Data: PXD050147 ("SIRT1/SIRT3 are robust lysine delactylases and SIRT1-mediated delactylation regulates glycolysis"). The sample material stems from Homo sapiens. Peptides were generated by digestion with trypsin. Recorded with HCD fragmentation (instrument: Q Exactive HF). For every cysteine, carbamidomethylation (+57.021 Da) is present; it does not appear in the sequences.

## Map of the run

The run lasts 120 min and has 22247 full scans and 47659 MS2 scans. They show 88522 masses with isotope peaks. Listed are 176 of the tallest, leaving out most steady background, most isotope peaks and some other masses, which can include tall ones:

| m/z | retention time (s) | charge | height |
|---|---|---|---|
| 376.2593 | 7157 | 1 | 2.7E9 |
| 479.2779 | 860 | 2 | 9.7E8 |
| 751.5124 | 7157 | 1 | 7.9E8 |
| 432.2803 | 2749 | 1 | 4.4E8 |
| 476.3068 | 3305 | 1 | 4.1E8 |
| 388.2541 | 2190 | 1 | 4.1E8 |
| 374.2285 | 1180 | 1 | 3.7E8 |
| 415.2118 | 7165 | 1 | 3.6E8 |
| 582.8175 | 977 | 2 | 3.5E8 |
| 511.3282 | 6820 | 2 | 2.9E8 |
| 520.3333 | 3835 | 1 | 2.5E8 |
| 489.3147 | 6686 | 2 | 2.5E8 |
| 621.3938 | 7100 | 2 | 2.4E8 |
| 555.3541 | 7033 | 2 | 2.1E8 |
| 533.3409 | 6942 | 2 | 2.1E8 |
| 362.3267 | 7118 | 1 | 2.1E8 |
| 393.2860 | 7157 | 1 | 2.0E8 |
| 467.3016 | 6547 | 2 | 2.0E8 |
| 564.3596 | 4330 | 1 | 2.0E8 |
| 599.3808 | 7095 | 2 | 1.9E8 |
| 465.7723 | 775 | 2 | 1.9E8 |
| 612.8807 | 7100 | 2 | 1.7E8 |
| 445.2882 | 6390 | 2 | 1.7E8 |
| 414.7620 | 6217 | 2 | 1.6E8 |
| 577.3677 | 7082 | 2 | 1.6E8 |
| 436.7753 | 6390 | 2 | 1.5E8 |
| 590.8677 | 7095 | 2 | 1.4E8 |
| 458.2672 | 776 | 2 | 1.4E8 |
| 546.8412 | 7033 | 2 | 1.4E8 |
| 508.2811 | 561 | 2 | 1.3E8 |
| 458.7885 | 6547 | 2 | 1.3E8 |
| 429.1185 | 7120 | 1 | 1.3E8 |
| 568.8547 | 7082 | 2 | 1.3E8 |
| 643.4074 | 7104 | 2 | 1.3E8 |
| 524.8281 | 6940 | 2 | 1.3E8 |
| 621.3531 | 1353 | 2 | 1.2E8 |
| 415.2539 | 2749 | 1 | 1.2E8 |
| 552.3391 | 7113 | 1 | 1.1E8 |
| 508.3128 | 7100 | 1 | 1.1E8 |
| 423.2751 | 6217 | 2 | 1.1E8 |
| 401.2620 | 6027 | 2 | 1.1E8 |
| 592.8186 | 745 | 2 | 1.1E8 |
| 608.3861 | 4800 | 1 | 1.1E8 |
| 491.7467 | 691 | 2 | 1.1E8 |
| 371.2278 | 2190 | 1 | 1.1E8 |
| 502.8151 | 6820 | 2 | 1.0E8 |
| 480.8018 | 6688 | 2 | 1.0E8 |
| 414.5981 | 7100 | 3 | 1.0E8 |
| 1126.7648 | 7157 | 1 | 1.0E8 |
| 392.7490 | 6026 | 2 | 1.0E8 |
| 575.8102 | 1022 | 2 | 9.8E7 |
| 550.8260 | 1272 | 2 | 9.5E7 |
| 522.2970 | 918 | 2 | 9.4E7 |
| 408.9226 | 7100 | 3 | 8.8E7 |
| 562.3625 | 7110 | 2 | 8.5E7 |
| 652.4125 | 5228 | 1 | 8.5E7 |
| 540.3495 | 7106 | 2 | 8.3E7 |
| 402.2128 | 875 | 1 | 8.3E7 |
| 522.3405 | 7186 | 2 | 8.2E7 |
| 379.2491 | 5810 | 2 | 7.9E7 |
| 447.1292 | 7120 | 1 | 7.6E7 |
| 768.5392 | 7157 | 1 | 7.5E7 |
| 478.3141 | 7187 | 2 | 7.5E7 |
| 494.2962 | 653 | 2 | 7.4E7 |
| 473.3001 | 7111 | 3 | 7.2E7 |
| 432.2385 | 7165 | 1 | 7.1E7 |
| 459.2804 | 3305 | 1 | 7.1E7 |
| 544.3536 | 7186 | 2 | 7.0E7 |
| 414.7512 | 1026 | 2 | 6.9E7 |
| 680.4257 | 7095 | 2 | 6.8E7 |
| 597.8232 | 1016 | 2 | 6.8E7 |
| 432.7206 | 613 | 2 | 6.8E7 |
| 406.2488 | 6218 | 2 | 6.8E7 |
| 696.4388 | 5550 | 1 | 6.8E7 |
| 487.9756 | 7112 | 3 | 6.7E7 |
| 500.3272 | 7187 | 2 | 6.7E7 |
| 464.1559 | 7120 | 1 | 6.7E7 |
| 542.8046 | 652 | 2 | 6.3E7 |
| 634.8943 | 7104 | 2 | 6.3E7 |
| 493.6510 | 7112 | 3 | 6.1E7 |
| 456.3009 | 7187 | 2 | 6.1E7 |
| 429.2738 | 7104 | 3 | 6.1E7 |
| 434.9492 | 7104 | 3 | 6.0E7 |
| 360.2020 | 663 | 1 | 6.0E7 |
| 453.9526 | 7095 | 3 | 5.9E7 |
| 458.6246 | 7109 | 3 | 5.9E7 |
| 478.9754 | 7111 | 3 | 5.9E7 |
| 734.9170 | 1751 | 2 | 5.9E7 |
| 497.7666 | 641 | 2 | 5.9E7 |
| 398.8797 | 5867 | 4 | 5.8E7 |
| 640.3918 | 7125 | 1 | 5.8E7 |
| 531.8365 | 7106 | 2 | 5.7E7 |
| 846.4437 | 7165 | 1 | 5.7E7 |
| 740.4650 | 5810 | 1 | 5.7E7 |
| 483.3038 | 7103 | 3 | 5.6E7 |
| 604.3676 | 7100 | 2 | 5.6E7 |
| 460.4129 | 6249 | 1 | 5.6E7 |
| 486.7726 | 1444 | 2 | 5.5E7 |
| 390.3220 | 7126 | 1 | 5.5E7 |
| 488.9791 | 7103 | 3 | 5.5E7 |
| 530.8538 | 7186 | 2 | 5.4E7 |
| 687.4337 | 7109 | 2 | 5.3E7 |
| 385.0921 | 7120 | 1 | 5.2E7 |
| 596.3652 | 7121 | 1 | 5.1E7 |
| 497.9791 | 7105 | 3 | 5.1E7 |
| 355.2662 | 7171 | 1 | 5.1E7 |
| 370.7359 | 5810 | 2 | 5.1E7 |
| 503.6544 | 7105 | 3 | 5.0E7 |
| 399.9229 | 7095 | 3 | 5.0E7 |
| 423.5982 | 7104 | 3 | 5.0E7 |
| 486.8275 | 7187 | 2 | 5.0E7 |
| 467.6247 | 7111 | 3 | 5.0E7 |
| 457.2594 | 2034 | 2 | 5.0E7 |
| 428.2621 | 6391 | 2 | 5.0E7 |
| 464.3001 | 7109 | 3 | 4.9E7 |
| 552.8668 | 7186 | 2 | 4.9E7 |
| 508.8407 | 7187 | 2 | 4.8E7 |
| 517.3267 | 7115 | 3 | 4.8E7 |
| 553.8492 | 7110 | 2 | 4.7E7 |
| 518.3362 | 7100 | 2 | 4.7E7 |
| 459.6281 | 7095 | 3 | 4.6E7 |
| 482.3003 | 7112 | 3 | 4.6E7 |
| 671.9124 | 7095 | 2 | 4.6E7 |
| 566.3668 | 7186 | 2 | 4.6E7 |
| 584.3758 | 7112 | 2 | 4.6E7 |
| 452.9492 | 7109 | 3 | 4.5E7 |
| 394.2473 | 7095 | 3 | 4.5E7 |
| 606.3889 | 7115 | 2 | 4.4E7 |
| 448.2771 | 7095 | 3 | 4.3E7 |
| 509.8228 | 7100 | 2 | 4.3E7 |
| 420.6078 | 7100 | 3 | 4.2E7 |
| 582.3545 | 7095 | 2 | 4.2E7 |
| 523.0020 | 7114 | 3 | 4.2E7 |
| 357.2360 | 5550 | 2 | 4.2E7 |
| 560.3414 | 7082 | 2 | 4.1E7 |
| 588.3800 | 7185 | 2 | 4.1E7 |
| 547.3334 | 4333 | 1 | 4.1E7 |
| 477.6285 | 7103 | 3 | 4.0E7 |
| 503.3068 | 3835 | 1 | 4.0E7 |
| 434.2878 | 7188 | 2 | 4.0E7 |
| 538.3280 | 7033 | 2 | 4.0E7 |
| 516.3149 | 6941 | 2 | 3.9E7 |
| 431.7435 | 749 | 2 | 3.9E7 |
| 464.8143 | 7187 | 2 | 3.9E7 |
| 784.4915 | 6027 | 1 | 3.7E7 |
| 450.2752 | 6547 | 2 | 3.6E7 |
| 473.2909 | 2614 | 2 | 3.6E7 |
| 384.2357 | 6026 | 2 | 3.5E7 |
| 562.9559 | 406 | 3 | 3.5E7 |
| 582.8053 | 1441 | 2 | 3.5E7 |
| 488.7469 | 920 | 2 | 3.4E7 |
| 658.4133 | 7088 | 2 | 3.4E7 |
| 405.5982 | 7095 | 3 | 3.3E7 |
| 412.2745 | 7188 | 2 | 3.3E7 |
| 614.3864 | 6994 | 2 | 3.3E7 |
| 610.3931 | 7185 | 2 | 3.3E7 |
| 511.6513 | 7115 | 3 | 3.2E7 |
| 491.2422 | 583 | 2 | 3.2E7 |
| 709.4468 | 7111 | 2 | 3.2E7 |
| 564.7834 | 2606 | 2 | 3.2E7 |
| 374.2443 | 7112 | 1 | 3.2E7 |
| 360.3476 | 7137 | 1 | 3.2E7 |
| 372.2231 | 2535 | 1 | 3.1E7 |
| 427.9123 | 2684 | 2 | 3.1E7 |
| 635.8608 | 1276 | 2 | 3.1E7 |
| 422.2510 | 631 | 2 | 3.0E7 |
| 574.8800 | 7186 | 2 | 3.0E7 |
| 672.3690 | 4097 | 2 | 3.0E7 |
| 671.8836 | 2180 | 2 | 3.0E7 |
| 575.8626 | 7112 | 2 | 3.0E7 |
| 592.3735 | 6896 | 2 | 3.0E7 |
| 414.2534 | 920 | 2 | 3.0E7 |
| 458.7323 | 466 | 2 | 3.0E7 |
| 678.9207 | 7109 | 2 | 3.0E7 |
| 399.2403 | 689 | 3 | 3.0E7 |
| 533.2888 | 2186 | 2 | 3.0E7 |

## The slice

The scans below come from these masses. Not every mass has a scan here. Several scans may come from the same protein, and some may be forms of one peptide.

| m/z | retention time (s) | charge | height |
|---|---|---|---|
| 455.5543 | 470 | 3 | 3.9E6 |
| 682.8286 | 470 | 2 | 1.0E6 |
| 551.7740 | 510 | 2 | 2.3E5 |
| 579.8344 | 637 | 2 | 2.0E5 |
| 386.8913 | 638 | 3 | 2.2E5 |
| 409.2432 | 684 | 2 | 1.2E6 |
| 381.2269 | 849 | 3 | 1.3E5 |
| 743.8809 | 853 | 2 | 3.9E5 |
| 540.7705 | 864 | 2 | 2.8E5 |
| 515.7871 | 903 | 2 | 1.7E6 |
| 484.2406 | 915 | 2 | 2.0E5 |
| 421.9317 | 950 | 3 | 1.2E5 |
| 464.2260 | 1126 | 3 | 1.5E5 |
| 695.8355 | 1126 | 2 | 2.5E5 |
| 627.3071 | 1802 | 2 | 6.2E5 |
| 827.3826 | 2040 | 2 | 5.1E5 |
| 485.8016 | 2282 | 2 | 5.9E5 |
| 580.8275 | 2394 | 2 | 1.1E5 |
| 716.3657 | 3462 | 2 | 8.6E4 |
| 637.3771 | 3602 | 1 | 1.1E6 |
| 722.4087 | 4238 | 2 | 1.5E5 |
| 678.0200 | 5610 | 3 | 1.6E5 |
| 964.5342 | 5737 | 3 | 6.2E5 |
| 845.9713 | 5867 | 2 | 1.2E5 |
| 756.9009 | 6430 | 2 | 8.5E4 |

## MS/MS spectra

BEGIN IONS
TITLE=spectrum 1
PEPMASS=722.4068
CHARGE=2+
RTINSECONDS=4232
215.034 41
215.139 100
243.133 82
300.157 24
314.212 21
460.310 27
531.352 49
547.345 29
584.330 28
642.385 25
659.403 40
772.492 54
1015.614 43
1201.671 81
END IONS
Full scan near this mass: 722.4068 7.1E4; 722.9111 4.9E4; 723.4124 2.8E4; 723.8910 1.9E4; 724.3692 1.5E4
Ion assignments:
460.310,y3
531.352,y4
659.403,y5
772.492,y6
1015.614,y9
1201.671,y11
243.133,b2
300.157,b3
642.385,y5-NH3
215.139,a2
Interpretation: IEGEGSVLQAK[Lactyl]LK - good, 90%
From: Major vault protein (MVP, Q14764)

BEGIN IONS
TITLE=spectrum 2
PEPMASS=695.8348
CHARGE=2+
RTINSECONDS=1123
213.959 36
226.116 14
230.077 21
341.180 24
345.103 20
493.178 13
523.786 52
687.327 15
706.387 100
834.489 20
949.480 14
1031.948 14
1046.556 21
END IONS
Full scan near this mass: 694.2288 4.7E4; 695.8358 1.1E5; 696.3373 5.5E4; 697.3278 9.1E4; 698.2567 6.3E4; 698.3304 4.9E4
Ion assignments:
706.387,y5
834.489,y6
1046.556,y8
523.786,y8++
230.077,b2
345.103,b3
687.327,p-NH3++
341.180,int PDK
Interpretation: NDDPDKPSFK[Lactyl]R - speculative, 35%
From: tRNA-uridine aminocarboxypropyltransferase 1 (DTWD1, Q8N5C7), if the peptide is right

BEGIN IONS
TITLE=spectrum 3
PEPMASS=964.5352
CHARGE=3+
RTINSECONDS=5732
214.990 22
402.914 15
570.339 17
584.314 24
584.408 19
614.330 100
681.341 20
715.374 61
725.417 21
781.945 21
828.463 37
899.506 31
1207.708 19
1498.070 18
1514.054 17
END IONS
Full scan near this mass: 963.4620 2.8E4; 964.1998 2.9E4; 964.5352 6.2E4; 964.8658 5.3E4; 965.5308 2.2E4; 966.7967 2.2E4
Ion assignments:
614.330,y6
715.374,y7
828.463,y8
899.506,y9
570.339,b5
1207.708,b11
725.417,b14++
781.945,b15++
Interpretation: VNSLRPK[Lactyl]GLGLGANLTEAQALTPTGPSR isolated at M+1 - tentative, 40%
From: G-patch domain and KOW motifs-containing protein (GPKOW, Q92917), if the peptide is right

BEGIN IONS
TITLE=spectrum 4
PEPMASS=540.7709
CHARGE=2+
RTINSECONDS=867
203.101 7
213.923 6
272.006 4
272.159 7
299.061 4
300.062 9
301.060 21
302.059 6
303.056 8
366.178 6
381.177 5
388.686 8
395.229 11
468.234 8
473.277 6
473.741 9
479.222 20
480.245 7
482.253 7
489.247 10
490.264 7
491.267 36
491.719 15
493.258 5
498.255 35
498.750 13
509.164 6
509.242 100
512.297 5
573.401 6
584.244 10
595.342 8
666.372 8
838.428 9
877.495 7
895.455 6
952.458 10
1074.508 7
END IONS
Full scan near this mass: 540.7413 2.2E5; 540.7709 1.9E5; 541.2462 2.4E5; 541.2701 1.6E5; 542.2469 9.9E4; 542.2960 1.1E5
Ion assignments:
395.229,y3
595.342,y4
666.372,y5
838.428,y7
895.455,y8
952.458,y9
468.234,y9-NH3++
Interpretation: AGGGGDAK[Lactyl]TFK - tentative, 40%
From: Hepatocyte nuclear factor 3-alpha (FOXA1, P55317), if the peptide is right

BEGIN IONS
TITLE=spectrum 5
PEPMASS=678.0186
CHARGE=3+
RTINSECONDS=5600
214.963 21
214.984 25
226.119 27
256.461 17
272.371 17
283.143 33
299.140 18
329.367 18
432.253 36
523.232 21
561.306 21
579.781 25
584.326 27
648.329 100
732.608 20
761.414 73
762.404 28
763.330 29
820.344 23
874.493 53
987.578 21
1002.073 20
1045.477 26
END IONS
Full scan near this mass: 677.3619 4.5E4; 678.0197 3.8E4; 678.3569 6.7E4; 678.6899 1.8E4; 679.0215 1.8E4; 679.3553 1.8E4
Ion assignments:
432.253,y4
561.306,y5
648.329,y6
761.414,y7
874.493,y8
987.578,y9
763.330,b6
820.344,b7
1045.477,b9
523.232,b9++
579.781,b10++
226.119,int PQ
Interpretation: K[Lactyl]TM[Oxidation]QGEGPQLLLSEAVSR - speculative, 35%
From: Large proline-rich protein BAG6 (BAG6, P46379), if the peptide is right

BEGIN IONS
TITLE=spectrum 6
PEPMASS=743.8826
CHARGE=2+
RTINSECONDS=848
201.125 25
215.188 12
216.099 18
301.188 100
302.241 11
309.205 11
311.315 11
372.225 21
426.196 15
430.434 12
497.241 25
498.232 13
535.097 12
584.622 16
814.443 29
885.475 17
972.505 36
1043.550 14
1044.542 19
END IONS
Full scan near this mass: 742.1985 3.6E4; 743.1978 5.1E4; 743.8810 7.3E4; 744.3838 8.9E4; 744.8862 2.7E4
Ion assignments:
301.188,y3
372.225,y4
814.443,y8
885.475,y9
972.505,y10
1043.550,y11
426.196,b4-H2O
497.241,b5-H2O
201.125,a2
216.099,int TN
Interpretation: EVTNASAAGNK[Lactyl]APGK - tentative, 40%
From: DNA polymerase delta subunit 3 (POLD3, Q15054), if the peptide is right

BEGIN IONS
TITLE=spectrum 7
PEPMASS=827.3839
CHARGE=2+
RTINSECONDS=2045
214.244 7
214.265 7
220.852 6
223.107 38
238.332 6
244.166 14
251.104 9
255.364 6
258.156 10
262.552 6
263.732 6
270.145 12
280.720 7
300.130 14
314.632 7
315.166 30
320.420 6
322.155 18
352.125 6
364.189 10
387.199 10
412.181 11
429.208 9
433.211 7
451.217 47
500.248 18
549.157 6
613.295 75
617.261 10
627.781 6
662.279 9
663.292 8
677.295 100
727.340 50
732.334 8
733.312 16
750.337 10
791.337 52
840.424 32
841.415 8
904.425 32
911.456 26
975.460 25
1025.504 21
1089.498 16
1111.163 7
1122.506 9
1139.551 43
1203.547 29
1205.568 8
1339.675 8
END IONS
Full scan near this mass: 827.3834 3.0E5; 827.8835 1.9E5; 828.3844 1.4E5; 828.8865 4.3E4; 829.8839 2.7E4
Ion assignments:
322.155,y2
677.295,y5
791.337,y6
904.425,y7
975.460,y8
1089.498,y9
251.104,b2
451.217,b3
750.337,b6
1203.547,b10
258.156,y2-CH4SO
387.199,y3-CH4SO
613.295,y5-CH4SO
727.340,y6-CH4SO
840.424,y7-CH4SO
911.456,y8-CH4SO
1025.504,y9-CH4SO
1139.551,y10-CH4SO
433.211,b3-H2O
662.279,b5-NH3
732.334,b6-H2O
733.312,b6-NH3
223.107,a2
300.130,int NNA
315.166,int K[Lactyl]N
364.189,int YK[Lactyl]
429.208,int K[Lactyl]NN
500.248,int K[Lactyl]NNA
Interpretation: SYK[Lactyl]NNALNPEEM[Oxidation]R - good, 90%
From: Importin subunit alpha-7 (KPNA6, O60684)

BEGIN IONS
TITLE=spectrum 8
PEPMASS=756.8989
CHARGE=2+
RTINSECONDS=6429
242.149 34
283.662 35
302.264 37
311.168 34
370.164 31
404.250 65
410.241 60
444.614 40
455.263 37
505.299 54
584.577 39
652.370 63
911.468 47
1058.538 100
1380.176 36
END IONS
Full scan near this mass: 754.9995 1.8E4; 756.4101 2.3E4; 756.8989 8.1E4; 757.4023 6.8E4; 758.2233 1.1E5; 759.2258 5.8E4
Ion assignments:
404.250,y3
505.299,y4
652.370,y5
911.468,y7
1058.538,y8
242.149,b3
455.263,b5
Interpretation: GLANVFCVFTK[Lactyl]GK - good, 90%
From: Tumor necrosis factor alpha-induced protein 2 (TNFAIP2, Q03169)

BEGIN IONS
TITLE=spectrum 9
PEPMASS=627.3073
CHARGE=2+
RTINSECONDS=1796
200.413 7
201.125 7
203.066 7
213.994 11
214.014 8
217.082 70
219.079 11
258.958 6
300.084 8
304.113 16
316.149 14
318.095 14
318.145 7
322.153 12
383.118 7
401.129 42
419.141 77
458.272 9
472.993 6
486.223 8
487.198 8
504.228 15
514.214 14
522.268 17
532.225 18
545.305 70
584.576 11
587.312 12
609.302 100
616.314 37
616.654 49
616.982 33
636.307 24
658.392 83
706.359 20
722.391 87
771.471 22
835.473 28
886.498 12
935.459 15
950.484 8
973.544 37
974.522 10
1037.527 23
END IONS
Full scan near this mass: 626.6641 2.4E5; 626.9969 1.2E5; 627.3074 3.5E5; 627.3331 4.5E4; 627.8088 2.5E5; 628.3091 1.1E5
Ion assignments:
322.153,y2
522.268,y3
609.302,y4
722.391,y5
835.473,y6
950.484,y7
1037.527,y8
217.082,b2
304.113,b3
419.141,b4
532.225,b5
458.272,y3-CH4SO
545.305,y4-CH4SO
658.392,y5-CH4SO
771.471,y6-CH4SO
886.498,y7-CH4SO
401.129,b4-H2O
514.214,b5-H2O
504.228,a5
201.125,int IS
203.066,int DS
300.084,int DSD-H2O
316.149,int SDI
318.095,int DSD
Interpretation: TDSDIISK[Lactyl]M[Oxidation]R - good, 90%
From: U2 small nuclear ribonucleoprotein B'' (SNRPB2, P08579)

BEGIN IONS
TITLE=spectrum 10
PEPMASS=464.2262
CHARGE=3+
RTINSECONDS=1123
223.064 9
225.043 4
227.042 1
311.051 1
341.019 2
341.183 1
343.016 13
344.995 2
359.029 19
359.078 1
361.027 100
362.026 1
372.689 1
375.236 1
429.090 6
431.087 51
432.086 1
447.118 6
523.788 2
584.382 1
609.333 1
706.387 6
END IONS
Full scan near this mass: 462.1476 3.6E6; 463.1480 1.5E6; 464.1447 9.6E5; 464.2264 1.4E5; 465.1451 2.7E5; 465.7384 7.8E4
Ion assignments:
375.236,y2
609.333,y4
706.387,y5
523.788,y8++
Interpretation: NDDPDKPSFK[Lactyl]R - tentative, 40%
From: tRNA-uridine aminocarboxypropyltransferase 1 (DTWD1, Q8N5C7), if the peptide is right

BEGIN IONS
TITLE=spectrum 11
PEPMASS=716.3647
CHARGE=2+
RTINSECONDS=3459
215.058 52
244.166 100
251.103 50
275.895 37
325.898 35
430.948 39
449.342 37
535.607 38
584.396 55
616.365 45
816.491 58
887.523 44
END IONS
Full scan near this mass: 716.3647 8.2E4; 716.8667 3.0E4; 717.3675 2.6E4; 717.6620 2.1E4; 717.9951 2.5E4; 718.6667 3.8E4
Ion assignments:
244.166,y2
616.365,y5
816.491,y7
887.523,y8
251.103,b2
Interpretation: YSFM[Oxidation]ATVTK[Lactyl]APK - tentative, 40%
From: S-adenosylhomocysteine hydrolase-like protein 1 (AHCYL1, O43865), if the peptide is right

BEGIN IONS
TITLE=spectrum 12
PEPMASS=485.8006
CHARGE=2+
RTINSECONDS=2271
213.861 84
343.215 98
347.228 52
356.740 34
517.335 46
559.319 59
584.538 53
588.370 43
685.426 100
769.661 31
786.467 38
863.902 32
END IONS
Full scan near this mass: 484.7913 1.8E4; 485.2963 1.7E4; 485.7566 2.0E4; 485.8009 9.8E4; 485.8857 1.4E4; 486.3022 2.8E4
Ion assignments:
347.228,y2
517.335,y4
588.370,y5
685.426,y6
343.215,y6++
786.467,y7
Interpretation: LATPAGLK[Lactyl]K - fair, 70% / LATPAGLKK[Lactyl] - speculative, 20%
Positional isomers that this scan does not fully resolve.
From: DNA polymerase delta subunit 3 (POLD3, Q15054)

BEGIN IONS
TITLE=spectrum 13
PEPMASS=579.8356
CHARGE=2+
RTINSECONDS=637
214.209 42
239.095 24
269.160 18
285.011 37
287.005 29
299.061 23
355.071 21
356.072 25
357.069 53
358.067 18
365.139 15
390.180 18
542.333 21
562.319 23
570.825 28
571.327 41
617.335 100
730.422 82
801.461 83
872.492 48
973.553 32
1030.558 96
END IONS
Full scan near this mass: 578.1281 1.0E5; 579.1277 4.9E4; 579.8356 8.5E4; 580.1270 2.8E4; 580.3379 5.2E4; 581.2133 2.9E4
Ion assignments:
617.335,y5
730.422,y6
801.461,y7
872.492,y8
973.553,y9
1030.558,y10
542.333,b6
269.160,b3-H2O
570.825,p-H2O++
571.327,p-NH3++
Interpretation: KGTAALGK[Lactyl]ANR - good, 85%
From: DNA polymerase delta subunit 3 (POLD3, Q15054)

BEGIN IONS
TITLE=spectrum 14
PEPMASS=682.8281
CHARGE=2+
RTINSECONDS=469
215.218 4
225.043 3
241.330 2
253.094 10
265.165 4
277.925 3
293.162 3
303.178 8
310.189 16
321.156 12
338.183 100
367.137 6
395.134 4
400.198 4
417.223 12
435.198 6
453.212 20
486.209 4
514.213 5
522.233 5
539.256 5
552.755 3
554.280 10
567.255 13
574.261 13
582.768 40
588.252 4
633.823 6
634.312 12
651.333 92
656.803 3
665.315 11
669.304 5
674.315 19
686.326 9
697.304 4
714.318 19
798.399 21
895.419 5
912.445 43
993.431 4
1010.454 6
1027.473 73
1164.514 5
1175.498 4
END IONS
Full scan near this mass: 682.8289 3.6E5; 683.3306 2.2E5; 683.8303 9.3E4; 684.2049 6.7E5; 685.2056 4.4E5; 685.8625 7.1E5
Ion assignments:
303.178,y2
417.223,y3
554.280,y4
651.333,y5
798.399,y6
912.445,y7
1027.473,y8
582.768,y9++
338.183,b2
453.212,b3
567.255,b4
714.318,b5
400.198,y3-NH3
634.312,y5-NH3
895.419,y7-NH3
1010.454,y8-NH3
574.261,y9-NH3++
321.156,b2-NH3
435.198,b3-H2O
697.304,b5-NH3
310.189,a2
539.256,a4
686.326,a5
674.315,p-NH3++
253.094,int HD
367.137,int HDN
Interpretation: K[Lactyl]HDNFPHNQR - good, 90%
From: Translin-associated protein X (TSNAX, Q99598)

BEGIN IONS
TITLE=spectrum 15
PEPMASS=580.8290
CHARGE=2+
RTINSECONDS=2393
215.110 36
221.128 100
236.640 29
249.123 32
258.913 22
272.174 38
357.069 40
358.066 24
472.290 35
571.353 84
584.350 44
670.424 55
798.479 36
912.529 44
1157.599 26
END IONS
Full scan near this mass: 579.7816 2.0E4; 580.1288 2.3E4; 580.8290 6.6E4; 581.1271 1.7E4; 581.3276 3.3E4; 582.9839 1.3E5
Ion assignments:
272.174,y2
472.290,y3
571.353,y4
670.424,y5
798.479,y6
912.529,y7
249.123,b2
221.128,a2
Interpretation: TFNQVVK[Lactyl]PR - good, 90%
From: G-patch domain and KOW motifs-containing protein (GPKOW, Q92917)

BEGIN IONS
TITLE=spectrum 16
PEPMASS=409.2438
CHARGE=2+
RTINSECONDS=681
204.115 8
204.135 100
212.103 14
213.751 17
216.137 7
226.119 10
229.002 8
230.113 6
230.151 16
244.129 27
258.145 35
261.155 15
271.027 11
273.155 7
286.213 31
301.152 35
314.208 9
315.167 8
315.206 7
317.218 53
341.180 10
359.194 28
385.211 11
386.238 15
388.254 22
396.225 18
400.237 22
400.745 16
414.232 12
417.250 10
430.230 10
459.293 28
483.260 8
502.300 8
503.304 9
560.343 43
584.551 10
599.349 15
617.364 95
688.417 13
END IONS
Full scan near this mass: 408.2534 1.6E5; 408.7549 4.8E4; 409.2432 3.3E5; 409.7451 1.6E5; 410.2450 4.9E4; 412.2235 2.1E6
Ion assignments:
204.135,y2
317.218,y3
388.254,y4
459.293,y5
230.151,y5++
560.343,y6
617.364,y7
258.145,b2
359.194,b3
430.230,b4
599.349,y7-H2O
341.180,b3-H2O
483.260,b5-H2O
400.237,p-H2O++
212.103,int GTA-H2O
226.119,int TAA-H2O
230.113,int GTA
244.129,int TAA
301.152,int GTAA
Interpretation: K[Lactyl]GTAALGK - good, 90%
From: DNA polymerase delta subunit 3 (POLD3, Q15054)

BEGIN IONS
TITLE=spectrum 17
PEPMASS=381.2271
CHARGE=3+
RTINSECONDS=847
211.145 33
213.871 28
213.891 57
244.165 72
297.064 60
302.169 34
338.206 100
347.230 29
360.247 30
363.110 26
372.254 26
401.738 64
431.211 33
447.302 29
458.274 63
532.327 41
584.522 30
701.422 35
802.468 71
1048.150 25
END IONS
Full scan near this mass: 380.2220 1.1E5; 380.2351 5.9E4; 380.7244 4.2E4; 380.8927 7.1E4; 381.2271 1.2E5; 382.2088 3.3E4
Ion assignments:
244.165,y2
372.254,y3
701.422,y5
802.468,y6
401.738,y6++
458.274,y7++
338.206,y8+++
431.211,int TK[Lactyl]E
Interpretation: AGPLTK[Lactyl]EKPK isolated at M+1 - fair, 65% / AGPLTKEK[Lactyl]PK isolated at M+1 - speculative, 5%
Positional isomers that this scan does not fully resolve.
From: Paxillin (PXN, P49023), if the peptide is right

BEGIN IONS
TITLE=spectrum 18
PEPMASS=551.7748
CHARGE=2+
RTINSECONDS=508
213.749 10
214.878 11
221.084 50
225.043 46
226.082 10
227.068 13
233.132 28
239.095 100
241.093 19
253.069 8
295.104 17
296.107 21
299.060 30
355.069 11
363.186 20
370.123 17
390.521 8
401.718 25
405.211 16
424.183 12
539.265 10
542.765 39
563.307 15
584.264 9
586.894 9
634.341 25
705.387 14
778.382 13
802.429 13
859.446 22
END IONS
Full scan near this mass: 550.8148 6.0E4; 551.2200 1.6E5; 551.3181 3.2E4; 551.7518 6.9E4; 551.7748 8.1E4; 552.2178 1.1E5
Ion assignments:
363.186,y3
563.307,y4
634.341,y5
705.387,y6
802.429,y7
401.718,y7++
859.446,y8
226.082,b2-H2O
227.068,b2-NH3
542.765,p-H2O++
Interpretation: QDGPAAK[Lactyl]SEK - good, 90%
From: G-patch domain and KOW motifs-containing protein (GPKOW, Q92917)

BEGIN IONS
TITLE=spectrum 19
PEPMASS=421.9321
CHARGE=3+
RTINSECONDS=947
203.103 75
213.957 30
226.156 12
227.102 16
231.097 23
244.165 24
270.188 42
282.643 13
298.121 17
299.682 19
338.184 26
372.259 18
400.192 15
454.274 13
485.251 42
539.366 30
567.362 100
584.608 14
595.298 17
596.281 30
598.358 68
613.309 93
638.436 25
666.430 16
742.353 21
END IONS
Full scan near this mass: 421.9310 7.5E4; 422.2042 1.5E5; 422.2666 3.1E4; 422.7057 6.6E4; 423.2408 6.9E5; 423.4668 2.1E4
Ion assignments:
244.165,y2
372.259,y3
598.358,y5
299.682,y5++
454.274,b3
567.362,b4
666.430,b5
226.156,y2-H2O
539.366,a4
638.436,a5
Interpretation: K[Lactyl]RPLVPEKPK - good, 90%
From: Bromo adjacent homology domain-containing 1 protein (BAHD1, Q8TBE0)

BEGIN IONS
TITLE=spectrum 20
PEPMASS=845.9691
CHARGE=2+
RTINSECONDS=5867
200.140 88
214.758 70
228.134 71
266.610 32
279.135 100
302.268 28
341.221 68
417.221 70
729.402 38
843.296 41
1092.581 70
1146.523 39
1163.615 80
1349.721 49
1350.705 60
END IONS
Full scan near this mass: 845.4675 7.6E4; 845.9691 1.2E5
Ion assignments:
417.221,y4
729.402,y7
1092.581,y9
1163.615,y10
1349.721,y12
228.134,b2
341.221,b3
200.140,a2
Interpretation: NLLSVAYK[Lactyl]NVVGGQR isolated at M+1 - tentative, 40%
From: 14-3-3 protein sigma (SFN, P31947), if the peptide is right

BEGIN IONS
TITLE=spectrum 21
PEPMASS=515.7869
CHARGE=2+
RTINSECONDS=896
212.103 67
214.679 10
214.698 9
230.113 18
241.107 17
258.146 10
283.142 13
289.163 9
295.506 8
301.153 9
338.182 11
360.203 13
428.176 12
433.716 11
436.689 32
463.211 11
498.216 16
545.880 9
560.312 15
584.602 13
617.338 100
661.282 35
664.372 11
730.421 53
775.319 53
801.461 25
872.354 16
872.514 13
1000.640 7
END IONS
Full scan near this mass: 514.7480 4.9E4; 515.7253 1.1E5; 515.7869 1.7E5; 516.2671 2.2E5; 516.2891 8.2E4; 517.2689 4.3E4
Against scan 13, the neutral mass is about 128.10 Da lighter. Shared peaks include that scan's y5, y6 and y7.
Ion assignments:
289.163,y2
360.203,y3
560.312,y4
617.338,y5
730.421,y6
801.461,y7
230.113,b3
301.153,b4
212.103,b3-H2O
283.142,b4-H2O
258.146,int GK[Lactyl]
Interpretation: GTAALGK[Lactyl]ANR - good, 90%
From: DNA polymerase delta subunit 3 (POLD3, Q15054)

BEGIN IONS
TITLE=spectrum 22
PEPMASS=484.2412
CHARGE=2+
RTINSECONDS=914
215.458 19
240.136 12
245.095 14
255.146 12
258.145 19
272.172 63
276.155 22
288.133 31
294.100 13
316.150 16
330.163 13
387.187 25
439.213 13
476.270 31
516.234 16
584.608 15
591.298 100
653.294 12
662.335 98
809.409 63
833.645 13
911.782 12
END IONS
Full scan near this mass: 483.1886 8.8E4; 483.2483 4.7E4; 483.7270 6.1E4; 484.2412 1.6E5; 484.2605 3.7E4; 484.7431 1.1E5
Ion assignments:
276.155,y2
476.270,y3
591.298,y4
662.335,y5
809.409,y6
258.145,y2-H2O
288.133,b3-H2O
316.150,int DK[Lactyl]
330.163,int K[Lactyl]E
387.187,int ADK[Lactyl]
Interpretation: GTFADK[Lactyl]EK - good, 90%
From: U2 small nuclear ribonucleoprotein B'' (SNRPB2, P08579)

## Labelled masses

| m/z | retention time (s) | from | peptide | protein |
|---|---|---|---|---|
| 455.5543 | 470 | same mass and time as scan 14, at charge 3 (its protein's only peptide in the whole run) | K[Lactyl]HDNFPHNQR | TSNAX (rests on one peptide) |
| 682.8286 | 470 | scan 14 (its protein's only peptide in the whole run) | K[Lactyl]HDNFPHNQR | TSNAX (rests on one peptide) |
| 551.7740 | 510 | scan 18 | QDGPAAK[Lactyl]SEK | GPKOW |
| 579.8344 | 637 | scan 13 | KGTAALGK[Lactyl]ANR | POLD3 |
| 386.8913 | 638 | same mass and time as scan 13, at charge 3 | KGTAALGK[Lactyl]ANR | POLD3 |
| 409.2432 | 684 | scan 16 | K[Lactyl]GTAALGK | POLD3 |
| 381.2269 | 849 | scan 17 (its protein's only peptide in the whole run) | AGPLTK[Lactyl]EKPK isolated at M+1 (uncertain) | PXN, if the peptide is right (rests on one peptide) |
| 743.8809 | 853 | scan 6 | EVTNASAAGNK[Lactyl]APGK (only a guess) | POLD3, if the peptide is right |
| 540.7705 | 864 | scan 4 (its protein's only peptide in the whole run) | AGGGGDAK[Lactyl]TFK (only a guess) | FOXA1, if the peptide is right (rests on one peptide) |
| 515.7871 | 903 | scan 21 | GTAALGK[Lactyl]ANR | POLD3 |
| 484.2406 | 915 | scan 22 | GTFADK[Lactyl]EK | SNRPB2 |
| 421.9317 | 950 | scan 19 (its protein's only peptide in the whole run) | K[Lactyl]RPLVPEKPK | BAHD1 (rests on one peptide) |
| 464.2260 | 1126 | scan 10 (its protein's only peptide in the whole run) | NDDPDKPSFK[Lactyl]R (only a guess) | DTWD1, if the peptide is right (rests on one peptide) |
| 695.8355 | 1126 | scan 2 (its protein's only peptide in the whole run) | NDDPDKPSFK[Lactyl]R (only a guess) | DTWD1, if the peptide is right (rests on one peptide) |
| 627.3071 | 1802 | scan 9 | TDSDIISK[Lactyl]M[Oxidation]R | SNRPB2 |
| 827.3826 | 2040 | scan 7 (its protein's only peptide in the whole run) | SYK[Lactyl]NNALNPEEM[Oxidation]R | KPNA6 (rests on one peptide) |
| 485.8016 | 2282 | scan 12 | LATPAGLK[Lactyl]K (site uncertain) | POLD3 |
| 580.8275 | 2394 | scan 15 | TFNQVVK[Lactyl]PR | GPKOW |
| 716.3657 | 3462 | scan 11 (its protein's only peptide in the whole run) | YSFM[Oxidation]ATVTK[Lactyl]APK (only a guess) | AHCYL1, if the peptide is right (rests on one peptide) |
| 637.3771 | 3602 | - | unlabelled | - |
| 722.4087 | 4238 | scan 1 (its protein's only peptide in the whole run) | IEGEGSVLQAK[Lactyl]LK | MVP (rests on one peptide) |
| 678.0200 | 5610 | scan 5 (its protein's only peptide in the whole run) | K[Lactyl]TM[Oxidation]QGEGPQLLLSEAVSR (only a guess) | BAG6, if the peptide is right (rests on one peptide) |
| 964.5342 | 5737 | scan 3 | VNSLRPK[Lactyl]GLGLGANLTEAQALTPTGPSR isolated at M+1 (only a guess) | GPKOW, if the peptide is right |
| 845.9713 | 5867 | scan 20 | NLLSVAYK[Lactyl]NVVGGQR isolated at M+1 (only a guess) | SFN, if the peptide is right |
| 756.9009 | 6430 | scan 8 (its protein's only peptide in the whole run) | GLANVFCVFTK[Lactyl]GK | TNFAIP2 (rests on one peptide) |

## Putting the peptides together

- Scans 9 and 22: 2 peptides of U2 small nuclear ribonucleoprotein B'' (SNRPB2, P08579). These scans cover residues 86-103 of its 225 residues.
- Scans 12, 13, 16 and 21: 4 peptides of DNA polymerase delta subunit 3 (POLD3, Q15054). These scans cover residues 275-283 and 445-455 of its 466 residues. Scan 6 may belong here too.
- Scans 15 and 18: 2 peptides of G-patch domain and KOW motifs-containing protein (GPKOW, Q92917). These scans cover residues 186-194 and 340-349 of its 476 residues. Scan 3 may belong here too.